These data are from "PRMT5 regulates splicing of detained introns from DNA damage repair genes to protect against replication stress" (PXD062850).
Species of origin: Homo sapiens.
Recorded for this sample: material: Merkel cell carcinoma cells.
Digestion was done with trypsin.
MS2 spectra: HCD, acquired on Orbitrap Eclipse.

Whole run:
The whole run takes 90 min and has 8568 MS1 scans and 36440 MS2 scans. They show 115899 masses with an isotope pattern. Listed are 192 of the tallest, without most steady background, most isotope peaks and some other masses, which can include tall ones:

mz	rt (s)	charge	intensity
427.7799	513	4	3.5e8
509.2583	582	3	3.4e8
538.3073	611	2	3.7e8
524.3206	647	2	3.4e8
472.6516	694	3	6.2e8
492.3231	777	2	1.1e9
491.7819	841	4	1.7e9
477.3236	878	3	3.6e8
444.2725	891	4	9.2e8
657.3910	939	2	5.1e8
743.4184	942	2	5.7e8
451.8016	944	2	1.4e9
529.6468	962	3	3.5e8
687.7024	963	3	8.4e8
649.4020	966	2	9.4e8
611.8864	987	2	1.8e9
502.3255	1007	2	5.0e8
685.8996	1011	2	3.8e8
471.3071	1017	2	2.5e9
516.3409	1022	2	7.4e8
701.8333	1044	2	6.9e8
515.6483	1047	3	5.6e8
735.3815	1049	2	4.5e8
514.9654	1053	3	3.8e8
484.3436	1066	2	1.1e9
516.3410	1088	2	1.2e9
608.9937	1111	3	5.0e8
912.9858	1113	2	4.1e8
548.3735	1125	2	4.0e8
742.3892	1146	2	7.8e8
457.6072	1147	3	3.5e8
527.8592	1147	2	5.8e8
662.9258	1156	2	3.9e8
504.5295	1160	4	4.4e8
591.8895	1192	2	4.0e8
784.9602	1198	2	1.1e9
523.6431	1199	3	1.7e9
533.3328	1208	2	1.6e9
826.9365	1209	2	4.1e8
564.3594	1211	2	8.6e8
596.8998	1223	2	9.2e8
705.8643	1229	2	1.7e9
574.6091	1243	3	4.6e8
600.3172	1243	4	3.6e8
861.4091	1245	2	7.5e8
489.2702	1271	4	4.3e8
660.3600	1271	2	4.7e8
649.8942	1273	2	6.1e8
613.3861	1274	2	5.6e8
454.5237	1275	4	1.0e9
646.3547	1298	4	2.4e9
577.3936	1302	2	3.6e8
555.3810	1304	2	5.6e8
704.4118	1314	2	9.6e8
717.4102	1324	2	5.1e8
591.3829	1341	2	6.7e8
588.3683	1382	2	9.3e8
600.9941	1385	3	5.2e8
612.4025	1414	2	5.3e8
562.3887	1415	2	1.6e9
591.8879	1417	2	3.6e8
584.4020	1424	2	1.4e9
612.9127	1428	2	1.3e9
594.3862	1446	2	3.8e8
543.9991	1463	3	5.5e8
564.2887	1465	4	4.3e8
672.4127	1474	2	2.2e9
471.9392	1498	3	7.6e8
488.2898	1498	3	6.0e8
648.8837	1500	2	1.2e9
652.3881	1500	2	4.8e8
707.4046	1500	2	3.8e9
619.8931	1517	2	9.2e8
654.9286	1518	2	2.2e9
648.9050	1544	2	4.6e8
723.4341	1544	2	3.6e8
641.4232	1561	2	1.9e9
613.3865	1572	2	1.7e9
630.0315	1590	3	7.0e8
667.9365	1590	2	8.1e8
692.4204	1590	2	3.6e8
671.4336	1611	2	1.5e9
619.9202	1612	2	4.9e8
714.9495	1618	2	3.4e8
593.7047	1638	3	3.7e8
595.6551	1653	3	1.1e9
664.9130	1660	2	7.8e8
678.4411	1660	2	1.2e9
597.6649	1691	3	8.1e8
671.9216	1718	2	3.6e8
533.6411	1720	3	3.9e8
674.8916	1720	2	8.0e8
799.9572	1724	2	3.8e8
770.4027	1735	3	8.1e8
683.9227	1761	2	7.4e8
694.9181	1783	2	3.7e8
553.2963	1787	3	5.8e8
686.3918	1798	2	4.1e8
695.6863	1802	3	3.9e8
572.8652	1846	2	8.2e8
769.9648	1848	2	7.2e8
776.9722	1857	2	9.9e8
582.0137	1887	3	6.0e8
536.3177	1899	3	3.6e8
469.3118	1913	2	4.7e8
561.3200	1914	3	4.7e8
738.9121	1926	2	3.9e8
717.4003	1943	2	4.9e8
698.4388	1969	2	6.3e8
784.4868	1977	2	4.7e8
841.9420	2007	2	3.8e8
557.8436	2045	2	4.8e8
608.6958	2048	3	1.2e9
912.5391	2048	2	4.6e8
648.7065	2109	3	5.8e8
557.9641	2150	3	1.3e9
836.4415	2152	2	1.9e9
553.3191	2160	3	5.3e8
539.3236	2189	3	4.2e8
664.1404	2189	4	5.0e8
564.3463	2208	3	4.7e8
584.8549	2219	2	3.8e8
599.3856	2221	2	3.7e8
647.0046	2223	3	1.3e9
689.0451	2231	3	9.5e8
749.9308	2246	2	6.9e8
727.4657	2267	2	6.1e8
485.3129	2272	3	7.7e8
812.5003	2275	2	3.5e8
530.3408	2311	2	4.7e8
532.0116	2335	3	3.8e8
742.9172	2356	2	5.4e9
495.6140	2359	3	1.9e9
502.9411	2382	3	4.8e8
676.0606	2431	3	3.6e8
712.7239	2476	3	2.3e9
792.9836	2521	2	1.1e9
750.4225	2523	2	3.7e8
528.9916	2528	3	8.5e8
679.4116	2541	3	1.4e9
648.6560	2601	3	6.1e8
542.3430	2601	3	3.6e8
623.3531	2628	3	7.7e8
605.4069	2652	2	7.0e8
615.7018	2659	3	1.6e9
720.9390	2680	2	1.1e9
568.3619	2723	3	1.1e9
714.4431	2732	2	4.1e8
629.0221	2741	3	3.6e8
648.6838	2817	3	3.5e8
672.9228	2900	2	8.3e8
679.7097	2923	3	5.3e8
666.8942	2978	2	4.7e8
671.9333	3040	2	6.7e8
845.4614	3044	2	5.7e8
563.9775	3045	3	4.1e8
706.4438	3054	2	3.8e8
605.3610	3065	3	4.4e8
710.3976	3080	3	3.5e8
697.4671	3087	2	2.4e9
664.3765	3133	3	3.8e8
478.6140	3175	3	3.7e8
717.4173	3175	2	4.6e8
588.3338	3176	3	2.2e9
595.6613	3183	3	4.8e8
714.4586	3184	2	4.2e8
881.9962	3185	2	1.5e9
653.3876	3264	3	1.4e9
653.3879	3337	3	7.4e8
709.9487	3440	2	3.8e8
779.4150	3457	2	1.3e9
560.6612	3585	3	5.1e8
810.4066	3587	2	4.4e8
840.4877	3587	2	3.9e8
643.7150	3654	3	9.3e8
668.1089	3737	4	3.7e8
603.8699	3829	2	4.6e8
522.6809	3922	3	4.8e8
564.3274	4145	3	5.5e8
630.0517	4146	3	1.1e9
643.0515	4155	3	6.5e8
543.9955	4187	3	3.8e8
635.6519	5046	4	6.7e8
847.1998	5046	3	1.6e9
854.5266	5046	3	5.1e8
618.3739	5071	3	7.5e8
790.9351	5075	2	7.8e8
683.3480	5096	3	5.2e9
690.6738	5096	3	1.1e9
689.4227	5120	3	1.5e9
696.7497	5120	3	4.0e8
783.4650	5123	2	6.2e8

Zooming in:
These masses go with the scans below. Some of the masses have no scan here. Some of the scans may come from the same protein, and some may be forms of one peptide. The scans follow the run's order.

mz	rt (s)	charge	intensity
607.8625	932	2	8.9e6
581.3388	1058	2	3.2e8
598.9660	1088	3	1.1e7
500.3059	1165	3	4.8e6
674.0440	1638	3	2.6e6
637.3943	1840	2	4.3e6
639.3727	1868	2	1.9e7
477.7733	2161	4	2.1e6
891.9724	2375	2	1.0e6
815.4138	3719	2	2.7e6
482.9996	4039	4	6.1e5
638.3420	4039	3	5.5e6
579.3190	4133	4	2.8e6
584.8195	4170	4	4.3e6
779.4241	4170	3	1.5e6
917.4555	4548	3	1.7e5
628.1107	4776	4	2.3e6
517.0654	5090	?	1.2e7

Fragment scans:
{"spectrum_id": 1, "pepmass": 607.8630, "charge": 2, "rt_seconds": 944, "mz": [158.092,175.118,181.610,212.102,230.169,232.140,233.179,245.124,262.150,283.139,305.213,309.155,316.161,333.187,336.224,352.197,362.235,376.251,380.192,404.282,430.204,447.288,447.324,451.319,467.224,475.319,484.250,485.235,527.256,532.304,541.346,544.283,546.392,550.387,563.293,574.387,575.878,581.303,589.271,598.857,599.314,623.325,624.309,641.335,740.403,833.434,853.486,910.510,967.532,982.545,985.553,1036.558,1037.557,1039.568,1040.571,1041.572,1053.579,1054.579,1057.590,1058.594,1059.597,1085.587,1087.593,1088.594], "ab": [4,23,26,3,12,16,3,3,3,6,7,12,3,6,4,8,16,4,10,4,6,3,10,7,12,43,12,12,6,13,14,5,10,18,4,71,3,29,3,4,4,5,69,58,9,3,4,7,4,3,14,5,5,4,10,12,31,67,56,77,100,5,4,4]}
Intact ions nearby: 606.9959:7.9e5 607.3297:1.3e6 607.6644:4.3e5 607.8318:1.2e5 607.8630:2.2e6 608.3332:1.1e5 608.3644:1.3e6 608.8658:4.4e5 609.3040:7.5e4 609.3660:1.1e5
Interpretation: (+304.21)-GLVPPNASR - near certain
Labelled peaks:
158.092,y1-NH3
175.118,y1
245.124,y2-NH3
262.150,y2
283.139,internal PNA
305.213,intact tag
309.155,internal PPN
316.161,y3-NH3
333.187,y3
362.235,b1
380.192,internal PPNA
430.204,y4-NH3
447.324,a2
467.224,internal PPNAS
475.319,b2
527.256,y5-NH3
544.283,y5
546.392,a3
574.387,b3
598.857,p-H2O 2+
623.325,y6-H2O
624.309,y6-NH3
641.335,y6
740.403,y7
853.486,y8

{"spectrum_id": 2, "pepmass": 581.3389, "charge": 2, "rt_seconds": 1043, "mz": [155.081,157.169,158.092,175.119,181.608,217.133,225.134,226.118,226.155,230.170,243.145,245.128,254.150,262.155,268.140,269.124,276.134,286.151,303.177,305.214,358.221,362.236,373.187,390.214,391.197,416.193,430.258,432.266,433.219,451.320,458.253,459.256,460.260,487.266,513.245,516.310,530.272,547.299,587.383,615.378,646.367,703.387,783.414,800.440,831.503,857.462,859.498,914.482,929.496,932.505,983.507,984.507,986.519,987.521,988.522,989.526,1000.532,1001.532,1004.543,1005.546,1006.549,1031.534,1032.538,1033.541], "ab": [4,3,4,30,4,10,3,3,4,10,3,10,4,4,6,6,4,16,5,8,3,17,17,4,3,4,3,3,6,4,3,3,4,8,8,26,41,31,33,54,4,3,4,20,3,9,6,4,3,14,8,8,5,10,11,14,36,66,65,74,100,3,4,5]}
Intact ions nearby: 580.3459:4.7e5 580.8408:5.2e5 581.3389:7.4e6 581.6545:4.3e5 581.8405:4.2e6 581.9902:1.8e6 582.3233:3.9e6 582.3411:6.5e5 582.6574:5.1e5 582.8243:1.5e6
Interpretation: (+304.21)-GPGVPFQR - near certain
Labelled peaks:
158.092,y1-NH3
175.119,y1
254.150,internal PGV
286.151,y2-NH3
303.177,y2
305.214,intact tag
362.236,b1
373.187,internal PFQ
433.219,y3-NH3
516.310,b3
530.272,y4-NH3
547.299,y4
587.383,a4
615.378,b4
646.367,y5
703.387,y6
783.414,y7-NH3
800.440,y7
831.503,a6
859.498,b6

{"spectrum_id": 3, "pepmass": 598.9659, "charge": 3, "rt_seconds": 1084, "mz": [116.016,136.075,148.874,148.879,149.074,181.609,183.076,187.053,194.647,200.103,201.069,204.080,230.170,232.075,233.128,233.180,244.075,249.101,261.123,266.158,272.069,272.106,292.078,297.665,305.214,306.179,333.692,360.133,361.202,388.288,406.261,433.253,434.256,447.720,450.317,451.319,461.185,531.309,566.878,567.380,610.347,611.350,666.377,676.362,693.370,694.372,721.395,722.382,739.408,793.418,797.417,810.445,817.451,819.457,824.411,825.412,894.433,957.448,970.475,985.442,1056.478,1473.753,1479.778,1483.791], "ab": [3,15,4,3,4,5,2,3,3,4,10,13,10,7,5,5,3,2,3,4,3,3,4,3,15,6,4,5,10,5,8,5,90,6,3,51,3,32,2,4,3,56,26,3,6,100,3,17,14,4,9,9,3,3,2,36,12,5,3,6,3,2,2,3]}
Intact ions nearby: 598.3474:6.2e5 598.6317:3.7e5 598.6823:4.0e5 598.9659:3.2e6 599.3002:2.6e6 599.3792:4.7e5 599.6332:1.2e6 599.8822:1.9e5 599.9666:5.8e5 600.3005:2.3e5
Interpretation: (+304.21)-EPYMC(+57.02)AQC(+57.02)K(+304.21) - near certain
Labelled peaks:
136.075,immonium Y
200.103,internal AQ
204.080,internal C(+57.02)A-CO
232.075,internal C(+57.02)A
233.128,internal PY-CO
261.123,internal PY
292.078,internal MC(+57.02)
297.665,y2-NH3 2+
305.214,intact tag
306.179,y2 2+
360.133,internal C(+57.02)AQ
406.261,a1
434.256,b1
451.319,y1
531.309,b2
611.350,y2
666.377,a3
676.362,b3-H2O
694.372,b3
721.395,y3-H2O
722.382,y3-NH3
739.408,y3
793.418,y4-NH3
797.417,a4
810.445,y4
825.412,b4
957.448,a5
970.475,y5
985.442,b5
1056.478,b6

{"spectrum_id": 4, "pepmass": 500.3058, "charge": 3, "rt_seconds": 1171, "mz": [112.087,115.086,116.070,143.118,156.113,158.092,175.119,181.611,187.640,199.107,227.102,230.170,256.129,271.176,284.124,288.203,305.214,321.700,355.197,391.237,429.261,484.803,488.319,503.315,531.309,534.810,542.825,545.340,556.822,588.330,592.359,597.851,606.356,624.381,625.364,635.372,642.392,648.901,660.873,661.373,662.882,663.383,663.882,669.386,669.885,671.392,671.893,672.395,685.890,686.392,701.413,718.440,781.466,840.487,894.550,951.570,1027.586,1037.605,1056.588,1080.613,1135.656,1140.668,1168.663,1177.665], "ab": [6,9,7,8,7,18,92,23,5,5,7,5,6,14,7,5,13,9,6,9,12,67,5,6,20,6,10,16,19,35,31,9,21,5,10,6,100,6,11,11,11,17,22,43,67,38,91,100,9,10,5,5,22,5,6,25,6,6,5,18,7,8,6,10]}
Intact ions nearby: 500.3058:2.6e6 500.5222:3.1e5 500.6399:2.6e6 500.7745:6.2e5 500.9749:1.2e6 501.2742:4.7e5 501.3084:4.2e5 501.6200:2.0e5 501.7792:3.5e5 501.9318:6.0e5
Interpretation: (+304.21)-PEGIRPGTVLR - near certain
Labelled peaks:
112.087,immonium R-NH3
158.092,y1-NH3
175.119,y1
256.129,internal PGT
271.176,y2-NH3
288.203,y2
305.214,intact tag
321.700,y6 2+
355.197,internal PGTV
391.237,y7-NH3 2+
429.261,b5 2+
484.803,y9 2+
488.319,y4
503.315,a2
531.309,b2
545.340,y5
556.822,b8 2+
588.330,b3
606.356,b9 2+
624.381,y6-H2O
625.364,y6-NH3
642.392,y6
701.413,b4
781.466,y7-NH3
840.487,b5-NH3
894.550,y8-NH3
951.570,y9-NH3
1080.613,y10-NH3

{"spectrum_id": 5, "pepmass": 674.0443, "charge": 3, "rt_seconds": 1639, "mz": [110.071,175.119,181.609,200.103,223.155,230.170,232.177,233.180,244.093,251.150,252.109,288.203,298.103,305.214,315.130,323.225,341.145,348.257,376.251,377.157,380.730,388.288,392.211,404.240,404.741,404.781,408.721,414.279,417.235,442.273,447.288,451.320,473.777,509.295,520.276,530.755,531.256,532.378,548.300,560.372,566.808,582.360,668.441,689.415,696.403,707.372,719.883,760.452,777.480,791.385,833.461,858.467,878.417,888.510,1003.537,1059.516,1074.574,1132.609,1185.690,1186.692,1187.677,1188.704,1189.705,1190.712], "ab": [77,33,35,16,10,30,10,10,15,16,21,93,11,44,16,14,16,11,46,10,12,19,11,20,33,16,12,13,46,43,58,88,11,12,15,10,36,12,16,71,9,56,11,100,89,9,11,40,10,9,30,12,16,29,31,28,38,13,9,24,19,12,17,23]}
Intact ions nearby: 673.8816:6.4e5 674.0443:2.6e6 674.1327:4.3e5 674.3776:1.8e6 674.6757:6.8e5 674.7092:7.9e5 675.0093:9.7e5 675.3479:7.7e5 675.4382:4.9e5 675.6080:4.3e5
Interpretation: (+304.21)-AALEAQN(+0.98)ALHNMK(+304.21) - near certain
Labelled peaks:
110.071,immonium H
200.103,internal AQ
223.155,internal LH-CO
244.093,internal QN(+0.98)
251.150,internal LH
252.109,internal HN
305.214,intact tag
315.130,internal AQN(+0.98)
348.257,a1
376.251,b1
408.721,y4-NH3 2+
417.235,y4 2+
447.288,b2
451.320,y1
473.777,y5 2+
509.295,y6 2+
532.378,a3
560.372,b3
566.808,y7 2+
582.360,y2
689.415,b4
696.403,y3
719.883,b11 2+
760.452,b5
833.461,y4
888.510,b6
1003.537,b7
1074.574,b8
1132.609,y7

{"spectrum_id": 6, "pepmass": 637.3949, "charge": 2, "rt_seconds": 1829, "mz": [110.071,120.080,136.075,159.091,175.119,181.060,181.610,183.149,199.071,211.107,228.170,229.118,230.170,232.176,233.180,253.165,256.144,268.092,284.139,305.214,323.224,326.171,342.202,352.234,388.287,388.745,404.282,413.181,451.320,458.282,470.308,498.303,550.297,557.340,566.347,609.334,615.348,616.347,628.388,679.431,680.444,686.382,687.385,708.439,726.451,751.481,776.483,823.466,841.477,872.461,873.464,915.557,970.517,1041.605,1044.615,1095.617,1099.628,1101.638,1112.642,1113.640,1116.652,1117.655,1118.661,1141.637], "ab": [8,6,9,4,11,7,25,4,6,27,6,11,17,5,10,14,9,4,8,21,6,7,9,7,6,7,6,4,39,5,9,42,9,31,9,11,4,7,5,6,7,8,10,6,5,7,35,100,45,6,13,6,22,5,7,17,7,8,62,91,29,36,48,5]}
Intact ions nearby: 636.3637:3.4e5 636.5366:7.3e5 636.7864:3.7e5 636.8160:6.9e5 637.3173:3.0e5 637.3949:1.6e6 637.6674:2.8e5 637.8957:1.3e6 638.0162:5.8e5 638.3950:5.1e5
Interpretation: (+42.01)-SVLRPLDK(+304.21) - near certain
Labelled peaks:
211.107,b2-H2O
229.118,b2
305.214,intact tag
326.171,internal PLD
342.202,b3
388.745,y4 2+
451.320,y1
458.282,y5-NH3 2+
470.308,a4
498.303,b4
566.347,y2
628.388,p-H2O 2+
679.431,y3
680.444,a6
708.439,b6
776.483,y4
823.466,b7
915.557,y5-NH3

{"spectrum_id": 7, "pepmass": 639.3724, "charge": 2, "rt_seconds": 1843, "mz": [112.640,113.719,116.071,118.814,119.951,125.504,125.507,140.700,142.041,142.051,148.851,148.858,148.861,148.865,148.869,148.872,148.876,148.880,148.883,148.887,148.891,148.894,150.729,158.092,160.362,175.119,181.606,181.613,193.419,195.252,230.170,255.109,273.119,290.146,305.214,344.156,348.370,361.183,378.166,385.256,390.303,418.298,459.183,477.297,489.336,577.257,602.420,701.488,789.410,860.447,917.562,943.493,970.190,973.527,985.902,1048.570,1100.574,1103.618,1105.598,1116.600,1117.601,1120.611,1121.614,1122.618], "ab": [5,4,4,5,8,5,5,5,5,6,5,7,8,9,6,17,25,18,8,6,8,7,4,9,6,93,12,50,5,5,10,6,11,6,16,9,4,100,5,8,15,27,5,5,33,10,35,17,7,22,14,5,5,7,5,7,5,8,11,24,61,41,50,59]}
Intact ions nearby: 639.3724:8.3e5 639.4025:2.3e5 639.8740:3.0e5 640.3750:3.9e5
Interpretation: (+304.21)-LALVTDADR - near certain
Labelled peaks:
158.092,y1-NH3
175.119,y1
273.119,y2-NH3
290.146,y2
305.214,intact tag
344.156,y3-NH3
361.183,y3
390.303,a1
418.298,b1
459.183,y4-NH3
489.336,b2
577.257,y5
602.420,b3
701.488,b4
789.410,y7
860.447,y8
917.562,b6
1103.618,b8

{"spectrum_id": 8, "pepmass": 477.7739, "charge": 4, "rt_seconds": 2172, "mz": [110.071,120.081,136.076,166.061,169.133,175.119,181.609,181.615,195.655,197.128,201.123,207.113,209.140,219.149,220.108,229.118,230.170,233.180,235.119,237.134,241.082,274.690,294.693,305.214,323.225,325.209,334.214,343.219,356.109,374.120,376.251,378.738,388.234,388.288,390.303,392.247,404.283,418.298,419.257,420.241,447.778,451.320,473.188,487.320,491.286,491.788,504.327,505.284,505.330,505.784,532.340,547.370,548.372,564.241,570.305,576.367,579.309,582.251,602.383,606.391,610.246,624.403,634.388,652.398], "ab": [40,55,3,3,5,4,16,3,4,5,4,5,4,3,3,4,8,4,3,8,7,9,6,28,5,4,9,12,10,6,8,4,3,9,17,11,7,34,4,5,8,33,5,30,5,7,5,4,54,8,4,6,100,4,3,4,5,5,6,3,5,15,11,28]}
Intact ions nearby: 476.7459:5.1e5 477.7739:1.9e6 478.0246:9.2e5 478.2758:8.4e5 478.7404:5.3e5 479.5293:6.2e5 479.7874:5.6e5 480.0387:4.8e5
Interpretation: (+304.21)-ISFVEEDVHPK(+304.21) - near certain
Labelled peaks:
110.071,immonium H
120.081,immonium F
201.123,internal VE-CO
209.140,internal VH-CO
229.118,internal VE
235.119,internal HP
237.134,internal VH
274.690,y2 2+
305.214,intact tag
343.219,y3 2+
356.109,internal EED-H2O
374.120,internal EED
390.303,a1
418.298,b1
451.320,y1
473.188,internal VEED
487.320,b2-H2O
505.330,b2
505.784,y6-H2O 2+
548.372,y2
570.305,y7-H2O 2+
579.309,y7 2+
624.403,a3
634.388,b3-H2O
652.398,b3

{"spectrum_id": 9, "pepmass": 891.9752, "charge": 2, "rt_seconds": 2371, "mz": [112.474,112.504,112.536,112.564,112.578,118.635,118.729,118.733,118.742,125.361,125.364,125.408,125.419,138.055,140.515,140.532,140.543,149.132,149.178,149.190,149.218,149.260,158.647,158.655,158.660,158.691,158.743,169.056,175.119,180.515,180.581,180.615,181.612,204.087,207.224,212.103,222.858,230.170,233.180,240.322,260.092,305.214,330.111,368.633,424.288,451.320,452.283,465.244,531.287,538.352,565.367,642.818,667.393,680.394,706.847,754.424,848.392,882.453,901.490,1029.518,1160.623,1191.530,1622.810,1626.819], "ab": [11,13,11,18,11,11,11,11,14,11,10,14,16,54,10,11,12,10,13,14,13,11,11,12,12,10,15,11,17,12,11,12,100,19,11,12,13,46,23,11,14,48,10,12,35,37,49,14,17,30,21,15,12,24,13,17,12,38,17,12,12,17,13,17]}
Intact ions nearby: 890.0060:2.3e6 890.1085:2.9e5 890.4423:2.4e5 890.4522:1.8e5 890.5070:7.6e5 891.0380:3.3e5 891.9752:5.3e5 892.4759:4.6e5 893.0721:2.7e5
Interpretation: (+304.21)-FIDSDFSESK(+304.21) - near certain
Labelled peaks:
305.214,intact tag
424.288,a1
451.320,y1
452.283,b1
538.352,y2
565.367,b2
667.393,y3
680.394,b3
754.424,y4
882.453,b5
901.490,y5
1029.518,b6

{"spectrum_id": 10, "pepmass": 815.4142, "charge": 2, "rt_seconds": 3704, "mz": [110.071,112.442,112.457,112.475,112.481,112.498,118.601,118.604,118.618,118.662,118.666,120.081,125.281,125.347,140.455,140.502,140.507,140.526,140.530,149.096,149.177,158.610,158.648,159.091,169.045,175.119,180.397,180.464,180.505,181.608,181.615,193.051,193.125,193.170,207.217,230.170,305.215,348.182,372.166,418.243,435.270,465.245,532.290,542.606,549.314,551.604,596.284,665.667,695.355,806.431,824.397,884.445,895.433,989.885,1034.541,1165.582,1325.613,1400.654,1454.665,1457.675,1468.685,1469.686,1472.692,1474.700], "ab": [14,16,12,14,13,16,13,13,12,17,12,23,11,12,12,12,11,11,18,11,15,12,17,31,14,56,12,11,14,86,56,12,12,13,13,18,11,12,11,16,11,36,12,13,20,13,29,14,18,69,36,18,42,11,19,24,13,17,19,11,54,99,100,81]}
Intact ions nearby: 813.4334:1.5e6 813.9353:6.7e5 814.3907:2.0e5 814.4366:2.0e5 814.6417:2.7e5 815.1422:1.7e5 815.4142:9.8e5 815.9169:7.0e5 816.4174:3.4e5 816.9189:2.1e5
Interpretation: (+304.21)-C(+57.02)MVEAWNFLR - near certain
Labelled peaks:
120.081,immonium F
159.091,immonium W
175.119,y1
305.215,intact tag
372.166,internal AWN
418.243,y3-NH3
435.270,y3
465.245,b1
532.290,y4-NH3
549.314,y4
596.284,b2
695.355,b3
806.431,y6
824.397,b4
895.433,b5
1034.541,y8
1165.582,y9

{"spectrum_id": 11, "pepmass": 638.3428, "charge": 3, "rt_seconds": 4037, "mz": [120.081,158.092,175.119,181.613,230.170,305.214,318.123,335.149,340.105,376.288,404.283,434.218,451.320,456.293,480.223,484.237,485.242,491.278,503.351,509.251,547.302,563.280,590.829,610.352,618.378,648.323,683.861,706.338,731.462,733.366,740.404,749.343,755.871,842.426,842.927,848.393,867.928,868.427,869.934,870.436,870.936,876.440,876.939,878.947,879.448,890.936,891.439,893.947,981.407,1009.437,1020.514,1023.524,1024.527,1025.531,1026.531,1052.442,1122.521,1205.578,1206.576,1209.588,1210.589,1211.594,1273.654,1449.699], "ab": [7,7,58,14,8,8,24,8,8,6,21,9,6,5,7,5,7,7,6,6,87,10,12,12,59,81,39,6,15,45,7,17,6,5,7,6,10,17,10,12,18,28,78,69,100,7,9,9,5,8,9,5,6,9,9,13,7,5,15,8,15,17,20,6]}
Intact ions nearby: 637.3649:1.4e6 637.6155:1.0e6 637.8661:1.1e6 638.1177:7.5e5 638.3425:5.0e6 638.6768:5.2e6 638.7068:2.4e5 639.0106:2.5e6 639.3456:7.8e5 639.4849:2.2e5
Interpretation: (+304.21)-VVDLLAQDADIVC(+57.02)R and a sodium ion in place of a proton (+21.982 Da), position not fixed by the fragments - very likely
Labelled peaks:
158.092,y1-NH3
175.119,y1
305.214,intact tag
318.123,y2-NH3
335.149,y2
376.288,a1
404.283,b1
434.218,y3
503.351,b2
547.302,y4
618.378,b3
648.323,y11 2+
731.462,b4
733.366,y6
981.407,y8-NH3
1052.442,y9-NH3

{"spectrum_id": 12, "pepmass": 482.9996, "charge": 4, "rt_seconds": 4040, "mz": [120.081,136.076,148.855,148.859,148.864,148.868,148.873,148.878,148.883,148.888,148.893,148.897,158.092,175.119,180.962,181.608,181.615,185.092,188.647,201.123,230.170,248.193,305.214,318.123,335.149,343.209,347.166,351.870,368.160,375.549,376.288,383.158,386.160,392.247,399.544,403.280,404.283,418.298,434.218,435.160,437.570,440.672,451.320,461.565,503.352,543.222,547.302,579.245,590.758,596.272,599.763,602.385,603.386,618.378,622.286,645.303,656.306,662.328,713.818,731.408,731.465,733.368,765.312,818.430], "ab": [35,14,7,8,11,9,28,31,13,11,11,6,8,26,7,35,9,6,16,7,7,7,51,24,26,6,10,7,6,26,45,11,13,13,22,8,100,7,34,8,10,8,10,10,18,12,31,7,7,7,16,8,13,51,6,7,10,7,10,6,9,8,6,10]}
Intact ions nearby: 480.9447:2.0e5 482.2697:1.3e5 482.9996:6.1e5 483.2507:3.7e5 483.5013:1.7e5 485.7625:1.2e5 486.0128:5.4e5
Relative to scan 11, this peptide measures about 15.96 Da heavier. Recurring here: that scan's b2, b3, b4, y1, y2, y3, y4 and y6. Shifted by that mass, divided by the ion's charge: scan 11's y11 2+ to 656.306.
Interpretation: (+304.21)-VVDLLAQDADIVC(+57.02)R, carrying a calcium ion in place of two protons (+37.947 Da) at an undetermined site - very likely
Labelled peaks:
158.092,y1-NH3
175.119,y1
305.214,intact tag
318.123,y2-NH3
335.149,y2
376.288,a1
404.283,b1
434.218,y3
435.160,y7-NH3 2+
503.352,b2
543.222,y9 2+
547.302,y4
590.758,y10-H2O 2+
599.763,y10 2+
618.378,b3
645.303,y5-NH3
656.306,y11 2+
662.328,y5
713.818,y12 2+
731.465,b4
733.368,y6

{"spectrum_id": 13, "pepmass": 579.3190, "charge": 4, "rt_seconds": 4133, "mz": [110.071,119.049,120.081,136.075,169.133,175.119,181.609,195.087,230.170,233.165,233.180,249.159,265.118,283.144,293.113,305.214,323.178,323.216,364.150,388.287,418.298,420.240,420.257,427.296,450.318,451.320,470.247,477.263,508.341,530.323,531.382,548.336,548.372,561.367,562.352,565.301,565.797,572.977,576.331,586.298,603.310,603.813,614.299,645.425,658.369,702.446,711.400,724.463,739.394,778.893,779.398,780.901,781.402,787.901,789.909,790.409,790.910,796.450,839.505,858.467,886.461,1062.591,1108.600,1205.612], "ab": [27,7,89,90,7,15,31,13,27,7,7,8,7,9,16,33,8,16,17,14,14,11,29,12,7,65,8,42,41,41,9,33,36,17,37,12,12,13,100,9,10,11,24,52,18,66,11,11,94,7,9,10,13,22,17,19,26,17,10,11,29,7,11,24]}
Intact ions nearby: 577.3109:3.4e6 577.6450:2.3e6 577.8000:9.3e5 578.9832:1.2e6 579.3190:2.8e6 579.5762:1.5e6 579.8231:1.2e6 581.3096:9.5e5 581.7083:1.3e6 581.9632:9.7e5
Interpretation: (+304.21)-DGVYFLYEALHGPPK(+304.21) - very likely
Labelled peaks:
110.071,immonium H
120.081,immonium F
136.075,immonium Y
195.087,internal HG
265.118,internal YE-CO
293.113,internal YE
305.214,intact tag
323.216,y3 2+
364.150,internal YEA
420.240,b1
420.257,y5 2+
451.320,y1
477.263,b2
548.336,a3
548.372,y2
576.331,b3
645.425,y3
658.369,y9 2+
702.446,y4
711.400,a4
739.394,b4
839.505,y5
858.467,a5
886.461,b5

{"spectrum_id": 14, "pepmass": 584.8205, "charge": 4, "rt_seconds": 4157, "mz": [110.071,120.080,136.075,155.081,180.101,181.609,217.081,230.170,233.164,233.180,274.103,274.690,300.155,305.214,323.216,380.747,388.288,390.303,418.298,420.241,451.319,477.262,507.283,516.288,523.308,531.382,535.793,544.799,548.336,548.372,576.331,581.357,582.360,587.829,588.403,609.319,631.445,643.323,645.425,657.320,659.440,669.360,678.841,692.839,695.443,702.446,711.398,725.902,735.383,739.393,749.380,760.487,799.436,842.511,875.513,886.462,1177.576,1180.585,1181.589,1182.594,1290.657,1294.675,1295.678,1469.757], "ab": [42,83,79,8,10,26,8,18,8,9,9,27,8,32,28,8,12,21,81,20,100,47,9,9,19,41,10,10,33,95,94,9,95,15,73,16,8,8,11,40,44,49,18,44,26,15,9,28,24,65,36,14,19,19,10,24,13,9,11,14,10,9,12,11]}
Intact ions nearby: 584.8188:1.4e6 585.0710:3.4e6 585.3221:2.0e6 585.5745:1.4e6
Compared with scan 13, the neutral mass is about 22.01 Da heavier. The peaks in common include that scan's b3, b4, b5, y1, y2, y3, y3 2+ and y4. Moved by the same mass, divided by the ion's charge: that scan's y9 2+ to 669.360.
Interpretation: (+304.21)-DGVYFLYEALHGPPK(+304.21) with a sodium ion in place of a proton (+21.982 Da) (unlocalised) - very likely
Labelled peaks:
110.071,immonium H
120.080,immonium F
136.075,immonium Y
155.081,internal GP
274.690,y2 2+
305.214,intact tag
323.216,y3 2+
420.241,b1
451.319,y1
477.262,b2
548.336,a3
548.372,y2
576.331,b3
587.829,y8 2+
645.425,y3
669.360,y9 2+
702.446,y4
711.398,a4
725.902,y10 2+
739.393,b4
799.436,y11 2+
886.462,b5

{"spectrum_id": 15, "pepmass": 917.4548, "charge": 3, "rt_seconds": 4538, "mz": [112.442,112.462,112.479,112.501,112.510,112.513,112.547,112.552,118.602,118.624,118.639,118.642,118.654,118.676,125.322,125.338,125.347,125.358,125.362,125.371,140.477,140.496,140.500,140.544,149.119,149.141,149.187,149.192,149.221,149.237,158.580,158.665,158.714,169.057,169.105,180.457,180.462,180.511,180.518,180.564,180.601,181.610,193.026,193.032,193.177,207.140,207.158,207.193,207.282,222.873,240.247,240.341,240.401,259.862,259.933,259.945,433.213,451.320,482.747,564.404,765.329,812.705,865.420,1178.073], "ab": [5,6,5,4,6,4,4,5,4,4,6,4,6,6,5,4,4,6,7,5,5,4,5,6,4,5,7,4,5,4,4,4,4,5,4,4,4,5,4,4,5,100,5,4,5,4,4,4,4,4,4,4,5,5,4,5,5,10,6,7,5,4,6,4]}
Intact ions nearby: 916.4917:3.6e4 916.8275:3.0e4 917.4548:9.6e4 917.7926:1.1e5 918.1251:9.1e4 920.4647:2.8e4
Interpretation: (+304.21)-HMYEVC(+57.02)QEMGLM(+15.99)EDLLK(+304.21) - long shot / (+304.21)-HMYEVC(+57.02)QEM(+15.99)GLMEDLLK(+304.21) - long shot
These differ only in where the modification sits.
Labelled peaks under the best match:
433.213,b4 2+
451.320,y1
482.747,b5 2+
564.404,y2
865.420,b4

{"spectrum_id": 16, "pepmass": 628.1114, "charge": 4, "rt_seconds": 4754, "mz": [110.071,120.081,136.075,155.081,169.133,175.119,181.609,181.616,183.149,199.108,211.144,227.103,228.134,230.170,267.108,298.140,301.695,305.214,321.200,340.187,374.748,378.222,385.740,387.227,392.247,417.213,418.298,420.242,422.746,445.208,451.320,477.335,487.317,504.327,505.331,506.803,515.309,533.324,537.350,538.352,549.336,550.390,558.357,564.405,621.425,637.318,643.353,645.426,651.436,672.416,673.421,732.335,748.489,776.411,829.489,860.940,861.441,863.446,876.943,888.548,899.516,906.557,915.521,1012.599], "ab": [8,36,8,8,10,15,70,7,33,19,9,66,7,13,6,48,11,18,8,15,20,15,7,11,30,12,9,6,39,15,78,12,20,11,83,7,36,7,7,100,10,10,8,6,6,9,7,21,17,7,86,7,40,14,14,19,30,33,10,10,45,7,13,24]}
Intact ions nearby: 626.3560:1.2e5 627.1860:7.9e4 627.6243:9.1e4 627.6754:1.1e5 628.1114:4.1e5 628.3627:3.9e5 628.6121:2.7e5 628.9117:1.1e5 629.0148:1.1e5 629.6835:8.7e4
Interpretation: (+304.21)-SLPAPELPEAFFGTPISK(+304.21) - near certain
Labelled peaks:
120.081,immonium F
183.149,internal LP-CO
199.108,internal TP
211.144,internal LP
227.103,internal PE
298.140,internal APE
305.214,intact tag
340.187,internal PEL
374.748,y4 2+
392.247,b1
445.208,internal PEAF
451.320,y1
477.335,a2
487.317,b2-H2O
505.331,b2
538.352,y2
637.318,internal PELPEA
645.426,a4
651.436,y3
673.421,b4
748.489,y4
888.548,y6-H2O
899.516,b6
906.557,y6
1012.599,b7

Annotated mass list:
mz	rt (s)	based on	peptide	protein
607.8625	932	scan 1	(+304.21)-GLVPPNASR	LGALS7
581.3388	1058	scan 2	(+304.21)-GPGVPFQR	LGALS7
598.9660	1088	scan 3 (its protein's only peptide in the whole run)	(+304.21)-EPYMC(+57.02)AQC(+57.02)K(+304.21)	GATAD2A (rests on one peptide)
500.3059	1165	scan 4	(+304.21)-PEGIRPGTVLR	LGALS7
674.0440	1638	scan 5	(+304.21)-AALEAQN(+0.98)ALHNMK(+304.21)	CELF1
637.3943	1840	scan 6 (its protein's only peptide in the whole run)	(+42.01)-SVLRPLDK(+304.21)	CENPM (rests on one peptide)
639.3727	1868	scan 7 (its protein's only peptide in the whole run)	(+304.21)-LALVTDADR	TMEM63B (rests on one peptide)
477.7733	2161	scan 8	(+304.21)-ISFVEEDVHPK(+304.21)	AHCTF1
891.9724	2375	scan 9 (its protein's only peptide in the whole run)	(+304.21)-FIDSDFSESK(+304.21)	TFDP2 (rests on one peptide)
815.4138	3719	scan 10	(+304.21)-C(+57.02)MVEAWNFLR	AHCTF1
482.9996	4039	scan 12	(+304.21)-VVDLLAQDADIVC(+57.02)R with a calcium ion in place of two protons (+37.947 Da) (unlocalised)	ADSS2
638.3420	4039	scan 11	(+304.21)-VVDLLAQDADIVC(+57.02)R with a sodium ion in place of a proton (+21.982 Da) (unlocalised)	ADSS2
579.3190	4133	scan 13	(+304.21)-DGVYFLYEALHGPPK(+304.21)	ADSS2
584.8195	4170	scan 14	(+304.21)-DGVYFLYEALHGPPK(+304.21) + a sodium ion in place of a proton (+21.982 Da) (site open)	ADSS2
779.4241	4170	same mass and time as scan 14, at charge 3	(+304.21)-DGVYFLYEALHGPPK(+304.21) with a sodium ion in place of a proton (+21.982 Da) (unlocalised)	ADSS2
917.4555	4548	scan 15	(+304.21)-HMYEVC(+57.02)QEMGLM(+15.99)EDLLK(+304.21) (only a guess)	AHCTF1, if the peptide is right
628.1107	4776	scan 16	(+304.21)-SLPAPELPEAFFGTPISK(+304.21)	AHCTF1
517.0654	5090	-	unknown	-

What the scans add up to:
- Scans 1, 2 and 4: 3 peptides of Galectin-7 (LGALS7, P47929). These scans cover residues 11-21, 24-32 and 76-83 of its 136 residues.
- Scans 8, 10 and 16: 3 peptides of Protein ELYS (AHCTF1, Q8WYP5). These scans cover residues 888-897, 1092-1109 and 1231-1241 of its 2266 residues. Scan 15 may belong here too.
- Scans 11, 12, 13 and 14: 2 peptides of Adenylosuccinate synthetase isozyme 2 (ADSS2, P30520). These scans cover residues 46-59 and 233-247 of its 456 residues.